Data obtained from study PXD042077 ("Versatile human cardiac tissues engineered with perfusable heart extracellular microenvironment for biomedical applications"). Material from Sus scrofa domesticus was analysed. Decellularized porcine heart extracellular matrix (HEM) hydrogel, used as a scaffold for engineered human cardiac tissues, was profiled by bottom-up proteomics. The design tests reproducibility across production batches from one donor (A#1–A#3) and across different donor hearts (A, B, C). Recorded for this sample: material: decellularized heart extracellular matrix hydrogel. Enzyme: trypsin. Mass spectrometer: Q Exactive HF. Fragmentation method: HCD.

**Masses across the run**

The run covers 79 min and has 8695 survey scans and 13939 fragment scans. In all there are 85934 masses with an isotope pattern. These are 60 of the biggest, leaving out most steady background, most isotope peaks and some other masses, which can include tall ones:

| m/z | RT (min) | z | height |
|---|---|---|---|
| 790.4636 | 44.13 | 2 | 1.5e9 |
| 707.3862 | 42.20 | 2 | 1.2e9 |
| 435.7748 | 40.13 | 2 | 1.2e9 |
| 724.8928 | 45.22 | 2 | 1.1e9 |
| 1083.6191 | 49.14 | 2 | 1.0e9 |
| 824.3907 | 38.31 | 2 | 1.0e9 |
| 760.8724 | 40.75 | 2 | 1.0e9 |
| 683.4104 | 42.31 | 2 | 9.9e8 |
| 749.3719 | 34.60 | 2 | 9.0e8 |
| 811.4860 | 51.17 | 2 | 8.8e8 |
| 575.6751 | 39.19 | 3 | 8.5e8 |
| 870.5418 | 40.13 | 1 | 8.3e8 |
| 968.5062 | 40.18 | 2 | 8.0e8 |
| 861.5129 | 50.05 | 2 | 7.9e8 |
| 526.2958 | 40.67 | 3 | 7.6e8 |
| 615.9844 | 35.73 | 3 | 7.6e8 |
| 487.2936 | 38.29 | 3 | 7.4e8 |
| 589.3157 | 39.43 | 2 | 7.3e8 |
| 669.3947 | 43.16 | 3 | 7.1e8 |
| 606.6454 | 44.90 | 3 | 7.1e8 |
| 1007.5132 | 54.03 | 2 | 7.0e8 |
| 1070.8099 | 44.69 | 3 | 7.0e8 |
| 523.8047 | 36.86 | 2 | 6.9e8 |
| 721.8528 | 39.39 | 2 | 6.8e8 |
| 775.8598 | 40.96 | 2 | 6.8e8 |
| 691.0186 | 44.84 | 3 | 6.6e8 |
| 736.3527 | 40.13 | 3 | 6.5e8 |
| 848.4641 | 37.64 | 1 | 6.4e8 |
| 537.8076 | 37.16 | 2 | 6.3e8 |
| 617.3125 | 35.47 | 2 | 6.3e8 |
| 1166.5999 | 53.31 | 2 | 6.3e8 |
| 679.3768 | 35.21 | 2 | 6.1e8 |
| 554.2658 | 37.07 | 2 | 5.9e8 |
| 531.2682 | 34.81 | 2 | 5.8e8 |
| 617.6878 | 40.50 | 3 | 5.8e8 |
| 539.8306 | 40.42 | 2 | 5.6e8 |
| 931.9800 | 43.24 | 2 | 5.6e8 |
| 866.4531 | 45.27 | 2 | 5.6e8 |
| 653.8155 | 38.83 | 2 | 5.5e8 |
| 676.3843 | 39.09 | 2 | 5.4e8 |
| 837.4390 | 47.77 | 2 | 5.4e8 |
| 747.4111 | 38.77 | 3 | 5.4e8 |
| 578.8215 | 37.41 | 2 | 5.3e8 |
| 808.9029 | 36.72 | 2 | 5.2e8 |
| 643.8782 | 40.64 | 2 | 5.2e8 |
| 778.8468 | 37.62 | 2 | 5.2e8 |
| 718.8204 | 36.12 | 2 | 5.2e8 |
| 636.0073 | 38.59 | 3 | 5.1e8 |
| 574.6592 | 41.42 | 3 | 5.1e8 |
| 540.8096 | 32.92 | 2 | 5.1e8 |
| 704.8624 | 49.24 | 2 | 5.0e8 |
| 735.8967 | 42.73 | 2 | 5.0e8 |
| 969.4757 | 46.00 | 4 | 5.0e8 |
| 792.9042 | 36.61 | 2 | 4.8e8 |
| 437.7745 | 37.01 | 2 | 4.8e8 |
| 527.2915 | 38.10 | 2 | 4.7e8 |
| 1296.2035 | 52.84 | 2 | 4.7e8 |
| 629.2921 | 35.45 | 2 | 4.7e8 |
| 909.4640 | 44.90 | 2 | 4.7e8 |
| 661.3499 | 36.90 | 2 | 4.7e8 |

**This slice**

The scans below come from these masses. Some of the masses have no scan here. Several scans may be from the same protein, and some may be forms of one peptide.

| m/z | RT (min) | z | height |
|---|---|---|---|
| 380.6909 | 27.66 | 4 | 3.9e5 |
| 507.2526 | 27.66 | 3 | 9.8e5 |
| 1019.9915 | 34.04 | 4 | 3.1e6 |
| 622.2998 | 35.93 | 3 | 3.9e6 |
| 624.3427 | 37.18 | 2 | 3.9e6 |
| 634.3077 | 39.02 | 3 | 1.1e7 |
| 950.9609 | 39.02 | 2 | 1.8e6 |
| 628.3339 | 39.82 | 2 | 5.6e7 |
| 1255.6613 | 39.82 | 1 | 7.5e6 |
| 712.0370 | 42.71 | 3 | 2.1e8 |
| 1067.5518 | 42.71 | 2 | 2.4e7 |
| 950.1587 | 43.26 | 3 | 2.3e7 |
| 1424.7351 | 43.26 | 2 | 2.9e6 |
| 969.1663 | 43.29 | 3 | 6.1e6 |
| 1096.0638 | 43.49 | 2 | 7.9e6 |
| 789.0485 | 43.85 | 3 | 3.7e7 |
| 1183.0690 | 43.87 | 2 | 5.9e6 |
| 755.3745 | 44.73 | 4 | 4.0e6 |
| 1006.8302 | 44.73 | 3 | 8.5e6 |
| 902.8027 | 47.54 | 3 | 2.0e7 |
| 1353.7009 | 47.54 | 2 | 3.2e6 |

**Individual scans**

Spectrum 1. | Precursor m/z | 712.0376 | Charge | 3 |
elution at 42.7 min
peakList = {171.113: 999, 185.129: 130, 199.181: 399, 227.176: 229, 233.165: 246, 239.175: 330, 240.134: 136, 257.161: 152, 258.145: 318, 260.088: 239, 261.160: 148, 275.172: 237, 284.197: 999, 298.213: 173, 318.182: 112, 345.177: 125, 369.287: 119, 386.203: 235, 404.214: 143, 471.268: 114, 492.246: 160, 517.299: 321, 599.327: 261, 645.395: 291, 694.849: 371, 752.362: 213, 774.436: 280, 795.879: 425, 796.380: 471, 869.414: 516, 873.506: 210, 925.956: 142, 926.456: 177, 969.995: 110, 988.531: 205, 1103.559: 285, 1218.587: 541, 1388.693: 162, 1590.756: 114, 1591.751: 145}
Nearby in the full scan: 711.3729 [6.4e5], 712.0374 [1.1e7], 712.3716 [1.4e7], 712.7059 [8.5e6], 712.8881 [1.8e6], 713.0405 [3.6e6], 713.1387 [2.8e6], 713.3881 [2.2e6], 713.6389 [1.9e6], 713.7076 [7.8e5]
Peptide call: VALLFSDGLDDDVEKLEQK
Confidence: 99%
Source protein: Collagen type VI alpha 6 chain (COL6A6, A0A8D1BDC1)
Peak assignments: 275.172 -> y2 +QK, 404.214 -> y3 +E, 517.299 -> y4 +L, 645.395 -> y5 +K, 774.436 -> y6 +E, 873.506 -> y7 +V, 988.531 -> y8 +D, 1103.559 -> y9 +D, 1218.587 -> y10 +D, 1388.693 -> y12 +GL, 694.849 -> y12(2+), 752.362 -> y13(2+) +D, 1590.756 -> y14 +S, 795.879 -> y14(2+), 869.414 -> y15(2+) +F, 925.956 -> y16(2+) +L, 171.113 -> b2 +VA, 284.197 -> b3 +L, 257.161 -> y2-H2O, 258.145 -> y2-NH3, 386.203 -> y3-H2O, 185.129 -> internal-AL, 199.181 -> internal-LL-CO, 227.176 -> internal-LL, 233.165 -> internal-LF-CO, 260.088 -> internal-SDG, 261.160 -> internal-LF, 298.213 -> internal-ALL, 796.380 -> y14(2+)+i, 926.456 -> y16(2+)+i, 1591.751 -> y14+i

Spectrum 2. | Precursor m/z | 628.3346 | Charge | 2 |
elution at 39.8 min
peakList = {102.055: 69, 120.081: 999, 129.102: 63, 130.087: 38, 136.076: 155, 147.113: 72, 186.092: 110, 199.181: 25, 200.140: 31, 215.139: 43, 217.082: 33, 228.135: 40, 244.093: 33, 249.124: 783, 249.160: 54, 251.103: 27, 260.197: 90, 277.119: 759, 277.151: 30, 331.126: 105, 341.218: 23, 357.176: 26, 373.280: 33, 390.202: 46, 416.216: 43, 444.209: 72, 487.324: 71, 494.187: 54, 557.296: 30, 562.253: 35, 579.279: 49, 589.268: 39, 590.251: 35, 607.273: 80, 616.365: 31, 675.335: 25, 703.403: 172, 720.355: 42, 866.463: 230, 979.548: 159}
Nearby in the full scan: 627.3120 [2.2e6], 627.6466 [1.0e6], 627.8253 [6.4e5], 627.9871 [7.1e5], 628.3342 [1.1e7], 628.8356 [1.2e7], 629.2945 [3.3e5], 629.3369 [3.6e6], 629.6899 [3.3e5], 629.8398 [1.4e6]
Peptide call: FEIYSENILK
Confidence: 99%
Source protein: Collagen type VI alpha 6 chain (COL6A6, A0A8D1BDC1)
Peak assignments: 147.113 -> y1 +K, 260.197 -> y2 +L, 373.280 -> y3 +I, 487.324 -> y4 +N, 616.365 -> y5 +E, 703.403 -> y6 +S, 866.463 -> y7 +Y, 979.548 -> y8 +I, 277.119 -> b2 +FE, 390.202 -> b3 +I, 129.102 -> y1-H2O, 130.087 -> y1-NH3, 249.124 -> a2, 200.140 -> internal-NI-CO, 217.082 -> internal-SE, 228.135 -> internal-NI, 244.093 -> internal-EN, 251.103 -> internal-YS, 331.126 -> internal-SEN, 341.218 -> internal-NIL, 357.176 -> internal-ENI, 444.209 -> internal-SENI, 494.187 -> internal-YSEN, 102.055 -> imm E, 120.081 -> imm F, 136.076 -> imm Y

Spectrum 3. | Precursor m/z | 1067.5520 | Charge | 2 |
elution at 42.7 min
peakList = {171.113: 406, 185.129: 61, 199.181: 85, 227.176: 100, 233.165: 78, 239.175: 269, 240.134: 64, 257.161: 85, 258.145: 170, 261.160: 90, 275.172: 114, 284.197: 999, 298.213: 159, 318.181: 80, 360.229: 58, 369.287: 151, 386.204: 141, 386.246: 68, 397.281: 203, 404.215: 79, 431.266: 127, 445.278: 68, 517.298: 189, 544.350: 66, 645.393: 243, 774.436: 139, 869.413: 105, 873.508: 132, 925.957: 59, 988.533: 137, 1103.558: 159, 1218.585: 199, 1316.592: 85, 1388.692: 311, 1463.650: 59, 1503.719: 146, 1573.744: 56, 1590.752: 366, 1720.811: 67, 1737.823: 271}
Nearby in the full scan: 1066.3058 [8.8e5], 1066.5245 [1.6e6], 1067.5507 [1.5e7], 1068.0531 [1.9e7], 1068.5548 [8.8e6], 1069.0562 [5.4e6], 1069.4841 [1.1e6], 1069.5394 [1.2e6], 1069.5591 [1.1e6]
Same neutral mass as scan 1, at another charge and at about the same time. The peaks in common include scan 1's y7, y8, y9, y10, y12, y14, y15(2+) and y16(2+).
Peptide call: VALLFSDGLDDDVEKLEQK
Confidence: 99%
Source protein: Collagen type VI alpha 6 chain (COL6A6, A0A8D1BDC1)
Peak assignments: 275.172 -> y2 +QK, 404.215 -> y3 +E, 517.298 -> y4 +L, 645.393 -> y5 +K, 774.436 -> y6 +E, 873.508 -> y7 +V, 988.533 -> y8 +D, 1103.558 -> y9 +D, 1218.585 -> y10 +D, 1388.692 -> y12 +GL, 1503.719 -> y13 +D, 1590.752 -> y14 +S, 1737.823 -> y15 +F, 869.413 -> y15(2+), 925.957 -> y16(2+) +L, 171.113 -> b2 +VA, 284.197 -> b3 +L, 397.281 -> b4 +L, 544.350 -> b5 +F, 257.161 -> y2-H2O, 258.145 -> y2-NH3, 386.204 -> y3-H2O, 369.287 -> a4, 185.129 -> internal-AL, 199.181 -> internal-LL-CO, 227.176 -> internal-LL, 233.165 -> internal-LF-CO, 261.160 -> internal-LF, 298.213 -> internal-ALL

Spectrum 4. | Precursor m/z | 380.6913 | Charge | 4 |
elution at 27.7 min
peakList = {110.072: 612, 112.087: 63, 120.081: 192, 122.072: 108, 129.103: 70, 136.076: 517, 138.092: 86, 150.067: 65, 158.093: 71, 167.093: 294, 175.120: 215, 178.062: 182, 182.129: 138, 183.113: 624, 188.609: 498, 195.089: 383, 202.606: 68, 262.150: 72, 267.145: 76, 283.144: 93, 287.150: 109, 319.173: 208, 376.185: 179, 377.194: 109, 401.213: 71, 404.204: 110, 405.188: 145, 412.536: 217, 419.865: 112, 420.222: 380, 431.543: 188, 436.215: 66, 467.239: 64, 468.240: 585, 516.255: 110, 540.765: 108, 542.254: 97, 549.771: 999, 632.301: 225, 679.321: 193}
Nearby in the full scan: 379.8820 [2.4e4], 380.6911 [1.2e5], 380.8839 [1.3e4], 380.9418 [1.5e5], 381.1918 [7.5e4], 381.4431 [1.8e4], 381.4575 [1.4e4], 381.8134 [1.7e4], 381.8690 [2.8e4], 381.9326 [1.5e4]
Peptide call: QVGHYFRPDTGSR
Confidence: 99%
Source protein: Collagen type VI alpha 6 chain (COL6A6, A0A8D1BDC1)
Peak assignments: 175.120 -> y1 +R, 262.150 -> y2 +S, 319.173 -> y3 +G, 420.222 -> y4 +T, 632.301 -> y6 +PD, 468.240 -> y8(2+) +FR, 549.771 -> y9(2+) +Y, 412.536 -> y10(3+) +H, 431.543 -> y11(3+) +G, 158.093 -> y1-NH3, 540.765 -> y9-H2O(2+), 267.145 -> b3-H2O, 404.204 -> b4-H2O, 405.188 -> b4-NH3, 202.606 -> b4-H2O(2+), 436.215 -> b7-NH3(2+), 542.254 -> b9-NH3(2+), 376.185 -> p-H2O(4+), 167.093 -> internal-GH-CO, 195.089 -> internal-GH, 467.239 -> internal-YFR, 516.255 -> internal-FRPD, 110.072 -> imm H, 112.087 -> imm R-NH3, 120.081 -> imm F, 136.076 -> imm Y

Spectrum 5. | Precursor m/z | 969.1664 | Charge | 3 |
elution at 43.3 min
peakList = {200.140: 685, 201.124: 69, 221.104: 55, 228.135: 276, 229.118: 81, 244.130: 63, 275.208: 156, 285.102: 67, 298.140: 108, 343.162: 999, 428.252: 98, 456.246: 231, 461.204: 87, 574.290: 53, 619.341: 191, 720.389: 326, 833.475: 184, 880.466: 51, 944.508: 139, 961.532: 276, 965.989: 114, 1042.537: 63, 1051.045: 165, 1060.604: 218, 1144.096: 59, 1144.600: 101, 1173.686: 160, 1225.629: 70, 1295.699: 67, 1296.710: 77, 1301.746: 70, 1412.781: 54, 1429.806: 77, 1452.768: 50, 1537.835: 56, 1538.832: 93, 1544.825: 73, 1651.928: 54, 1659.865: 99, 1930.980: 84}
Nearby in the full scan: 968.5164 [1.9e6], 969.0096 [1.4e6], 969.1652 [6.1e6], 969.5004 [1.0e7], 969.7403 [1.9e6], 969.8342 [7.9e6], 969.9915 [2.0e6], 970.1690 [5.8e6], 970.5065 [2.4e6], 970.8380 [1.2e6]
Peptide call: [+57.0215]-GIDIYSVGIGDVDDQQLVQITGTADKK
Confidence: 70%
Competing matches: another sequence or form, 30%
Source protein: Collagen type VI alpha 6 chain (COL6A6, A0A8D1BDC1), if the peptide is right
Peak assignments: 275.208 -> y2 +KK, 619.341 -> y6, 720.389 -> y7 +T, 833.475 -> y8 +I, 961.532 -> y9 +Q, 1060.604 -> y10 +V, 1173.686 -> y11 +L, 1301.746 -> y12 +Q, 1429.806 -> y13 +Q, 1544.825 -> y14 +D, 1659.865 -> y15 +D, 1930.980 -> y18 +GDV, 965.989 -> y18(2+), 1051.045 -> y20(2+) +GI, 1144.096 -> y22(2+) +SV, 1225.629 -> y23(2+) +Y, 228.135 -> b2 +[+57.0215]-GI, 343.162 -> b3 +D, 456.246 -> b4 +I, 944.508 -> y9-NH3, 1412.781 -> y13-NH3, 1042.537 -> y20-NH3(2+), 200.140 -> a2, 428.252 -> a4, 201.124 -> internal-ID-CO, 229.118 -> internal-ID, 244.130 -> internal-DK, 1144.600 -> y22(2+)+i

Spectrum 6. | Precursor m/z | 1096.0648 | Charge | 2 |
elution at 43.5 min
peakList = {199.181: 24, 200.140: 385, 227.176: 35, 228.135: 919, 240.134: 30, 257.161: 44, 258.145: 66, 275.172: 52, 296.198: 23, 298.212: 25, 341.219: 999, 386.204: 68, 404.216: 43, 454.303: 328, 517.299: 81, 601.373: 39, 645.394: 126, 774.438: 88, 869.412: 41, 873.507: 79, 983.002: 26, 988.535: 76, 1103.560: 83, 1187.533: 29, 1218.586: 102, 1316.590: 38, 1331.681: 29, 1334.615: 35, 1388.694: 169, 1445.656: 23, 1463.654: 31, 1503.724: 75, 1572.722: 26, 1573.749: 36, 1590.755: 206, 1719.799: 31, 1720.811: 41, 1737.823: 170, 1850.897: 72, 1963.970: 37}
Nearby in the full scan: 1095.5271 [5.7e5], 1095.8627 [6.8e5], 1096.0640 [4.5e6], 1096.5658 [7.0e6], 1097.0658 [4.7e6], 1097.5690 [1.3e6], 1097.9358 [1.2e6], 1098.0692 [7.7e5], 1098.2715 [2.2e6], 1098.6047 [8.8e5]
Against scan 1, the neutral mass is about 57.02 Da heavier. Shared peaks include that scan's y6, y7, y8, y9, y10, y12, y14 and y15(2+). Shifted by that mass: scan 1's b2 to 228.135, b3 to 341.219.
Peptide call: [+57.0215]-VALLFSDGLDDDVEKLEQK
Confidence: 70%
Competing matches: another sequence or form, 30%
Source protein: Collagen type VI alpha 6 chain (COL6A6, A0A8D1BDC1), if the peptide is right
Peak assignments: 275.172 -> y2 +QK, 404.216 -> y3 +E, 517.299 -> y4 +L, 645.394 -> y5 +K, 774.438 -> y6 +E, 873.507 -> y7 +V, 988.535 -> y8 +D, 1103.560 -> y9 +D, 1218.586 -> y10 +D, 1331.681 -> y11 +L, 1388.694 -> y12 +G, 1503.724 -> y13 +D, 1590.755 -> y14 +S, 1737.823 -> y15 +F, 869.412 -> y15(2+), 1850.897 -> y16 +L, 228.135 -> b2 +[+57.0215]-VA, 341.219 -> b3 +L, 454.303 -> b4 +L, 601.373 -> b5 +F, 257.161 -> y2-H2O, 258.145 -> y2-NH3, 386.204 -> y3-H2O, 1719.799 -> y15-H2O, 200.140 -> a2, 199.181 -> internal-LL-CO, 227.176 -> internal-LL, 298.212 -> internal-ALL, 1720.811 -> y15-H2O+i

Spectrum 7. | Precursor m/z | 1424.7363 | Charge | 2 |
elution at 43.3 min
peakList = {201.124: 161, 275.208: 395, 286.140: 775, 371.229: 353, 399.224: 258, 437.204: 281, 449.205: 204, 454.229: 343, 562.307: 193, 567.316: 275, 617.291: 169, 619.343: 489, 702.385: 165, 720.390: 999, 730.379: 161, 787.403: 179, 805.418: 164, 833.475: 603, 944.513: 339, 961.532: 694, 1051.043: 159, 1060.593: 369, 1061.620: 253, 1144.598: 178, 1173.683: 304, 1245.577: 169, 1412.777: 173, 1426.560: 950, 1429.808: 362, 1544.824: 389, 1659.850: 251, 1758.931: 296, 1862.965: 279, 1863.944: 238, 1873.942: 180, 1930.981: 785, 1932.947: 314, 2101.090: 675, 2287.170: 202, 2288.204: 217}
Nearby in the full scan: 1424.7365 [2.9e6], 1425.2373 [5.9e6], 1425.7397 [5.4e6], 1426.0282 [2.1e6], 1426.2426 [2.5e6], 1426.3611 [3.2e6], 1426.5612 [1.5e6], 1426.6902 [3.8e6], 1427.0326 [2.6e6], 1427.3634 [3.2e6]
Peptide call: GIDIYSVGIGDVDDQQLVQITGTADKK
Confidence: 99%
Source protein: Collagen type VI alpha 6 chain (COL6A6, A0A8D1BDC1)
Peak assignments: 275.208 -> y2 +KK, 619.343 -> y6, 720.390 -> y7 +T, 833.475 -> y8 +I, 961.532 -> y9 +Q, 1060.593 -> y10 +V, 1173.683 -> y11 +L, 1429.808 -> y13 +QQ, 1544.824 -> y14 +D, 1659.850 -> y15 +D, 1758.931 -> y16 +V, 1873.942 -> y17 +D, 1930.981 -> y18 +G, 2101.090 -> y20 +GI, 1051.043 -> y20(2+), 286.140 -> b3 +GID, 399.224 -> b4 +I, 805.418 -> b8, 2287.170 -> b22, 702.385 -> y7-H2O, 944.513 -> y9-NH3, 1412.777 -> y13-NH3, 730.379 -> b7-H2O, 787.403 -> b8-H2O, 371.229 -> a4

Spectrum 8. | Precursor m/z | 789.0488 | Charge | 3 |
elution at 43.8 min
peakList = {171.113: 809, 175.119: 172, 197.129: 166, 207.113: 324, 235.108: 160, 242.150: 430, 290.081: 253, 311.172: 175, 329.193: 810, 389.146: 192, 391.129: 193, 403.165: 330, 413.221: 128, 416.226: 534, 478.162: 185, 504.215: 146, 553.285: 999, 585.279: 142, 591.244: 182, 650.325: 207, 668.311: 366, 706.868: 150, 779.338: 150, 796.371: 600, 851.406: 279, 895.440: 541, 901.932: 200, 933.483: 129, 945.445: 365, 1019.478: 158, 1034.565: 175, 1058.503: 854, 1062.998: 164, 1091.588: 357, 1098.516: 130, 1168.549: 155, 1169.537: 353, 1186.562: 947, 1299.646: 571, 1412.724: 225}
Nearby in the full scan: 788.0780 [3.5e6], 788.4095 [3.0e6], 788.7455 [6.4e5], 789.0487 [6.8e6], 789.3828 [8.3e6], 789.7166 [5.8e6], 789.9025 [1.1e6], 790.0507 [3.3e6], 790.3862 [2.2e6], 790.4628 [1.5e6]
Peptide call: GLASFSTC[+57.0215]ELIQYVQDHSPGR
Confidence: 99%
Source protein: Collagen type VI alpha 6 chain (COL6A6, A0A8D1BDC1)
Peak assignments: 175.119 -> y1 +R, 329.193 -> y3 +PG, 416.226 -> y4 +S, 553.285 -> y5 +H, 668.311 -> y6 +D, 796.371 -> y7 +Q, 895.440 -> y8 +V, 1058.503 -> y9 +Y, 1186.562 -> y10 +Q, 1299.646 -> y11 +I, 650.325 -> y11(2+), 1412.724 -> y12 +L, 706.868 -> y12(2+), 851.406 -> y14(2+) +C[+57.0215]E, 901.932 -> y15(2+) +T, 945.445 -> y16(2+) +S, 171.113 -> b2 +GL, 242.150 -> b3 +A, 779.338 -> y7-NH3, 1168.549 -> y10-H2O, 1169.537 -> y10-NH3, 311.172 -> b4-H2O, 207.113 -> internal-SF-CO, 235.108 -> internal-SF, 290.081 -> internal-C[+57.0215]E, 391.129 -> internal-TC[+57.0215]E, 403.165 -> internal-C[+57.0215]EL, 478.162 -> internal-STC[+57.0215]E, 504.215 -> internal-TC[+57.0215]EL

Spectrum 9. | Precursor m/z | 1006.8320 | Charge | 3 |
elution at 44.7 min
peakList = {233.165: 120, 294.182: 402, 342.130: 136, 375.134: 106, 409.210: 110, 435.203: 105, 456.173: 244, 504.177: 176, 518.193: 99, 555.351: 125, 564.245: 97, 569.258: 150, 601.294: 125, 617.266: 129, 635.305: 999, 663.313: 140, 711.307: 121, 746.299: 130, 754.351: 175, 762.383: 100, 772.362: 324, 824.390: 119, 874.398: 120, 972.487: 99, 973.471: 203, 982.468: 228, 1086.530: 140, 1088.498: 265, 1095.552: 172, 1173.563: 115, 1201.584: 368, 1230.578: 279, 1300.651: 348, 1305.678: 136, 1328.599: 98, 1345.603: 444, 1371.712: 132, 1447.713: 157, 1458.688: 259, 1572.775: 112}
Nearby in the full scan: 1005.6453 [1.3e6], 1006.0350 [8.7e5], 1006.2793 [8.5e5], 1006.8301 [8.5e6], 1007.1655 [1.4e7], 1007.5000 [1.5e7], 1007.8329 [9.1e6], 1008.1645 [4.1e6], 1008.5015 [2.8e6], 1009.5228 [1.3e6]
Peptide call: VDC[+57.0215]EIEKVDLVFLLDGSNSIHPEDFK
Confidence: 99%
Source protein: Collagen type VI alpha 6 chain (COL6A6, A0A8D1BDC1)
Peak assignments: 294.182 -> y2 +FK, 409.210 -> y3 +D, 635.305 -> y5 +PE, 772.362 -> y6 +H, 972.487 -> y8 +SI, 1086.530 -> y9 +N, 1173.563 -> y10 +S, 1230.578 -> y11 +G, 1345.603 -> y12 +D, 1458.688 -> y13 +L, 375.134 -> b3 +VDC[+57.0215], 504.177 -> b4 +E, 617.266 -> b5 +I, 746.299 -> b6 +E, 874.398 -> b7 +K, 973.471 -> b8 +V, 1088.498 -> b9 +D, 1201.584 -> b10 +L, 601.294 -> b10(2+), 1300.651 -> b11 +V, 1447.713 -> b12 +F, 754.351 -> y6-H2O, 342.130 -> internal-PED, 518.193 -> internal-DC[+57.0215]EI

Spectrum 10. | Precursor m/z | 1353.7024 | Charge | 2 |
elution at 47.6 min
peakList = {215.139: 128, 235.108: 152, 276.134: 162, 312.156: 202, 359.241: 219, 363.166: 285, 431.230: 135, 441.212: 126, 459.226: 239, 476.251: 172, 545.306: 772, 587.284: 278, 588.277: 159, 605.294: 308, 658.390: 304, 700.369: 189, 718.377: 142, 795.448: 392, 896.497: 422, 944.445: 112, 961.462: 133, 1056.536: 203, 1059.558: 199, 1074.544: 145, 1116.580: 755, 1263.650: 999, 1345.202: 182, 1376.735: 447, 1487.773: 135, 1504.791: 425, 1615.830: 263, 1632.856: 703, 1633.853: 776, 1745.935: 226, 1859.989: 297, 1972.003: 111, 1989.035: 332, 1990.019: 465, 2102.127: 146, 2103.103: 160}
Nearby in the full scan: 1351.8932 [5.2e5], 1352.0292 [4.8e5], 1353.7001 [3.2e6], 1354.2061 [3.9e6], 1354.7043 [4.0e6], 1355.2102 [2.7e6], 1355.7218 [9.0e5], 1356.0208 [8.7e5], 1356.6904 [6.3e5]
Peptide call: EISFQIENIQQIFGYTHIGEALR
Confidence: 99%
Source protein: Collagen type VI alpha 6 chain (COL6A6, A0A8D1BDC1)
Peak assignments: 359.241 -> y3 +ALR, 545.306 -> y5 +GE, 658.390 -> y6 +I, 795.448 -> y7 +H, 896.497 -> y8 +T, 1059.558 -> y9 +Y, 1116.580 -> y10 +G, 1263.650 -> y11 +F, 1376.735 -> y12 +I, 1504.791 -> y13 +Q, 1632.856 -> y14 +Q, 1745.935 -> y15 +I, 1859.989 -> y16 +N, 1989.035 -> y17 +E, 605.294 -> b5, 718.377 -> b6 +I, 961.462 -> b8 +EN, 1074.544 -> b9 +I, 1487.773 -> y13-NH3, 1615.830 -> y14-NH3, 1972.003 -> y17-NH3, 312.156 -> b3-H2O, 459.226 -> b4-H2O, 587.284 -> b5-H2O, 700.369 -> b6-H2O, 944.445 -> b8-NH3, 1056.536 -> b9-H2O, 215.139 -> a2, 235.108 -> internal-SF, 276.134 -> internal-FQ, 363.166 -> internal-SFQ, 476.251 -> internal-ISFQ, 1633.853 -> y14+i

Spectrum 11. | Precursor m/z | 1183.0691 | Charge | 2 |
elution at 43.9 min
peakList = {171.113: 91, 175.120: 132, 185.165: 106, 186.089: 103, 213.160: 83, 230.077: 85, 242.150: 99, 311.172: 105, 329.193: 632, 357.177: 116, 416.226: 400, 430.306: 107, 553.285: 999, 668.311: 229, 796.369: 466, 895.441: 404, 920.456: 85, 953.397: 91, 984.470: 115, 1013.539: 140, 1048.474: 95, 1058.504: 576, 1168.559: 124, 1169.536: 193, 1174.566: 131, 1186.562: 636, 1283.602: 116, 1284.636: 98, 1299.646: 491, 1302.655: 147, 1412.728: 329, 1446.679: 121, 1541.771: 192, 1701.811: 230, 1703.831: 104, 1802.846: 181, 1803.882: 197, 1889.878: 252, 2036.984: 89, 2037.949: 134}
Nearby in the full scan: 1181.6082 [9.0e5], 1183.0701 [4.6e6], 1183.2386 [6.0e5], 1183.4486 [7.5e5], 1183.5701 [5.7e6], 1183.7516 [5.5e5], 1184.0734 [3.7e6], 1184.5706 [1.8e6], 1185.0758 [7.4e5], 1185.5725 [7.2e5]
The same neutral mass as scan 8, in a different charge state and at about the same time. Shared peaks include scan 8's y5, y6, y7, y8, y9, y10, y11 and y12.
Peptide call: GLASFSTC[+57.0215]ELIQYVQDHSPGR
Confidence: 99%
Source protein: Collagen type VI alpha 6 chain (COL6A6, A0A8D1BDC1)
Peak assignments: 175.120 -> y1 +R, 329.193 -> y3 +PG, 416.226 -> y4 +S, 553.285 -> y5 +H, 668.311 -> y6 +D, 796.369 -> y7 +Q, 895.441 -> y8 +V, 1058.504 -> y9 +Y, 1186.562 -> y10 +Q, 1299.646 -> y11 +I, 1412.728 -> y12 +L, 1541.771 -> y13 +E, 1701.811 -> y14 +C[+57.0215], 1802.846 -> y15 +T, 1889.878 -> y16 +S, 171.113 -> b2 +GL, 242.150 -> b3 +A, 953.397 -> b9, 1168.559 -> y10-H2O, 1169.536 -> y10-NH3, 311.172 -> b4-H2O, 1048.474 -> b10-H2O, 1174.566 -> p-NH3(2+)

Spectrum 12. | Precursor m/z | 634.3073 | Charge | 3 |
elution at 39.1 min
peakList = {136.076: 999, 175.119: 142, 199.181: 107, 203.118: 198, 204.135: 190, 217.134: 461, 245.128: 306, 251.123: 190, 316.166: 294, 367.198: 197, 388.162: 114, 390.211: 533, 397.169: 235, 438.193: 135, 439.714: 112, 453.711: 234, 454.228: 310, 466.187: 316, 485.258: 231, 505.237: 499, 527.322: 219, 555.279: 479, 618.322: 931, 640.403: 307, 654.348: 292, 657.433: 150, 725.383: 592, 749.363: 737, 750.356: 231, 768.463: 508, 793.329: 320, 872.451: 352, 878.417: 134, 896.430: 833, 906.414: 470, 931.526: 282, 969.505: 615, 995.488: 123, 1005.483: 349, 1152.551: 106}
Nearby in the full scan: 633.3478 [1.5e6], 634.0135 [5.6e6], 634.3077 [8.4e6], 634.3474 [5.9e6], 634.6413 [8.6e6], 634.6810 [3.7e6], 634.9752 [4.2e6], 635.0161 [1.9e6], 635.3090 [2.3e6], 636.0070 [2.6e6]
Peptide call: C[+57.0215]PAHPTELVFMLDQSR
Confidence: 99%
Source protein: Collagen type VI alpha 6 chain (COL6A6, A0A8D1BDC1)
Peak assignments: 175.119 -> y1 +R, 390.211 -> y3 +QS, 505.237 -> y4 +D, 618.322 -> y5 +L, 749.363 -> y6 +M, 896.430 -> y7 +F, 466.187 -> b4, 793.329 -> b7 +PTE, 397.169 -> b7(2+), 906.414 -> b8 +L, 453.711 -> b8(2+), 1005.483 -> b9 +V, 1152.551 -> b10 +F, 878.417 -> y7-H2O, 439.714 -> y7-H2O(2+), 388.162 -> b7-H2O(2+), 438.193 -> a4
Likely also present: KVLEGLQYPFAVTSYGK, charge 3, m/z 634.01; its peaks: 204.135 -> y2, 367.198 -> y3, 454.228 -> y4, 527.322 -> b5, 555.279 -> y5, 640.403 -> b6, 654.348 -> y6, 725.383 -> y7, 768.463 -> b7, 872.451 -> y8, 931.526 -> b8, 969.505 -> y9

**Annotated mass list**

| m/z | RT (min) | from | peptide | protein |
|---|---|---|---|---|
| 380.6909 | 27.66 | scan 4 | QVGHYFRPDTGSR | COL6A6 |
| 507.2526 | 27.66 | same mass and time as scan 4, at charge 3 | QVGHYFRPDTGSR | COL6A6 |
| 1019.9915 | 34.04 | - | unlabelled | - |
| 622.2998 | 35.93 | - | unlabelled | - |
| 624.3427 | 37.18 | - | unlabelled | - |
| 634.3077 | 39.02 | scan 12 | C[+57.0215]PAHPTELVFMLDQSR | COL6A6 |
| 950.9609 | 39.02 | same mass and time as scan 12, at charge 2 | C[+57.0215]PAHPTELVFMLDQSR | COL6A6 |
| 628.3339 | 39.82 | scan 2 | FEIYSENILK | COL6A6 |
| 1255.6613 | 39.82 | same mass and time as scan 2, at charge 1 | FEIYSENILK | COL6A6 |
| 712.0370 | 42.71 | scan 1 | VALLFSDGLDDDVEKLEQK | COL6A6 |
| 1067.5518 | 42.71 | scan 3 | VALLFSDGLDDDVEKLEQK | COL6A6 |
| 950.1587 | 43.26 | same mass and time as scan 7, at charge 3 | GIDIYSVGIGDVDDQQLVQITGTADKK | COL6A6 |
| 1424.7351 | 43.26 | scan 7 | GIDIYSVGIGDVDDQQLVQITGTADKK | COL6A6 |
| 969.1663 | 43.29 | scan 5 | [+57.0215]-GIDIYSVGIGDVDDQQLVQITGTADKK (uncertain) | COL6A6, if the peptide is right |
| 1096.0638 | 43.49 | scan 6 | [+57.0215]-VALLFSDGLDDDVEKLEQK (uncertain) | COL6A6, if the peptide is right |
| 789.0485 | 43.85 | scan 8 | GLASFSTC[+57.0215]ELIQYVQDHSPGR | COL6A6 |
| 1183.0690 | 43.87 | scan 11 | GLASFSTC[+57.0215]ELIQYVQDHSPGR | COL6A6 |
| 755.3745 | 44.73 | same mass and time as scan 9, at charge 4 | VDC[+57.0215]EIEKVDLVFLLDGSNSIHPEDFK | COL6A6 |
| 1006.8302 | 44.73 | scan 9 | VDC[+57.0215]EIEKVDLVFLLDGSNSIHPEDFK | COL6A6 |
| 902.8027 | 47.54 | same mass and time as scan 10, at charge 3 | EISFQIENIQQIFGYTHIGEALR | COL6A6 |
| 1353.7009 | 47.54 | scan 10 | EISFQIENIQQIFGYTHIGEALR | COL6A6 |

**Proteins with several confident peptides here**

- Scans 1, 2, 3, 4, 7, 8, 9, 10, 11 and 12: 8 peptides of Collagen type VI alpha 6 chain (COL6A6, A0A8D1BDC1). These scans cover residues 990-1015, 1060-1095, 1127-1153, 1252-1261, 1296-1314, 1723-1743 and 1749-1764 of its 2268 residues. Scans 5 and 6 may belong here too.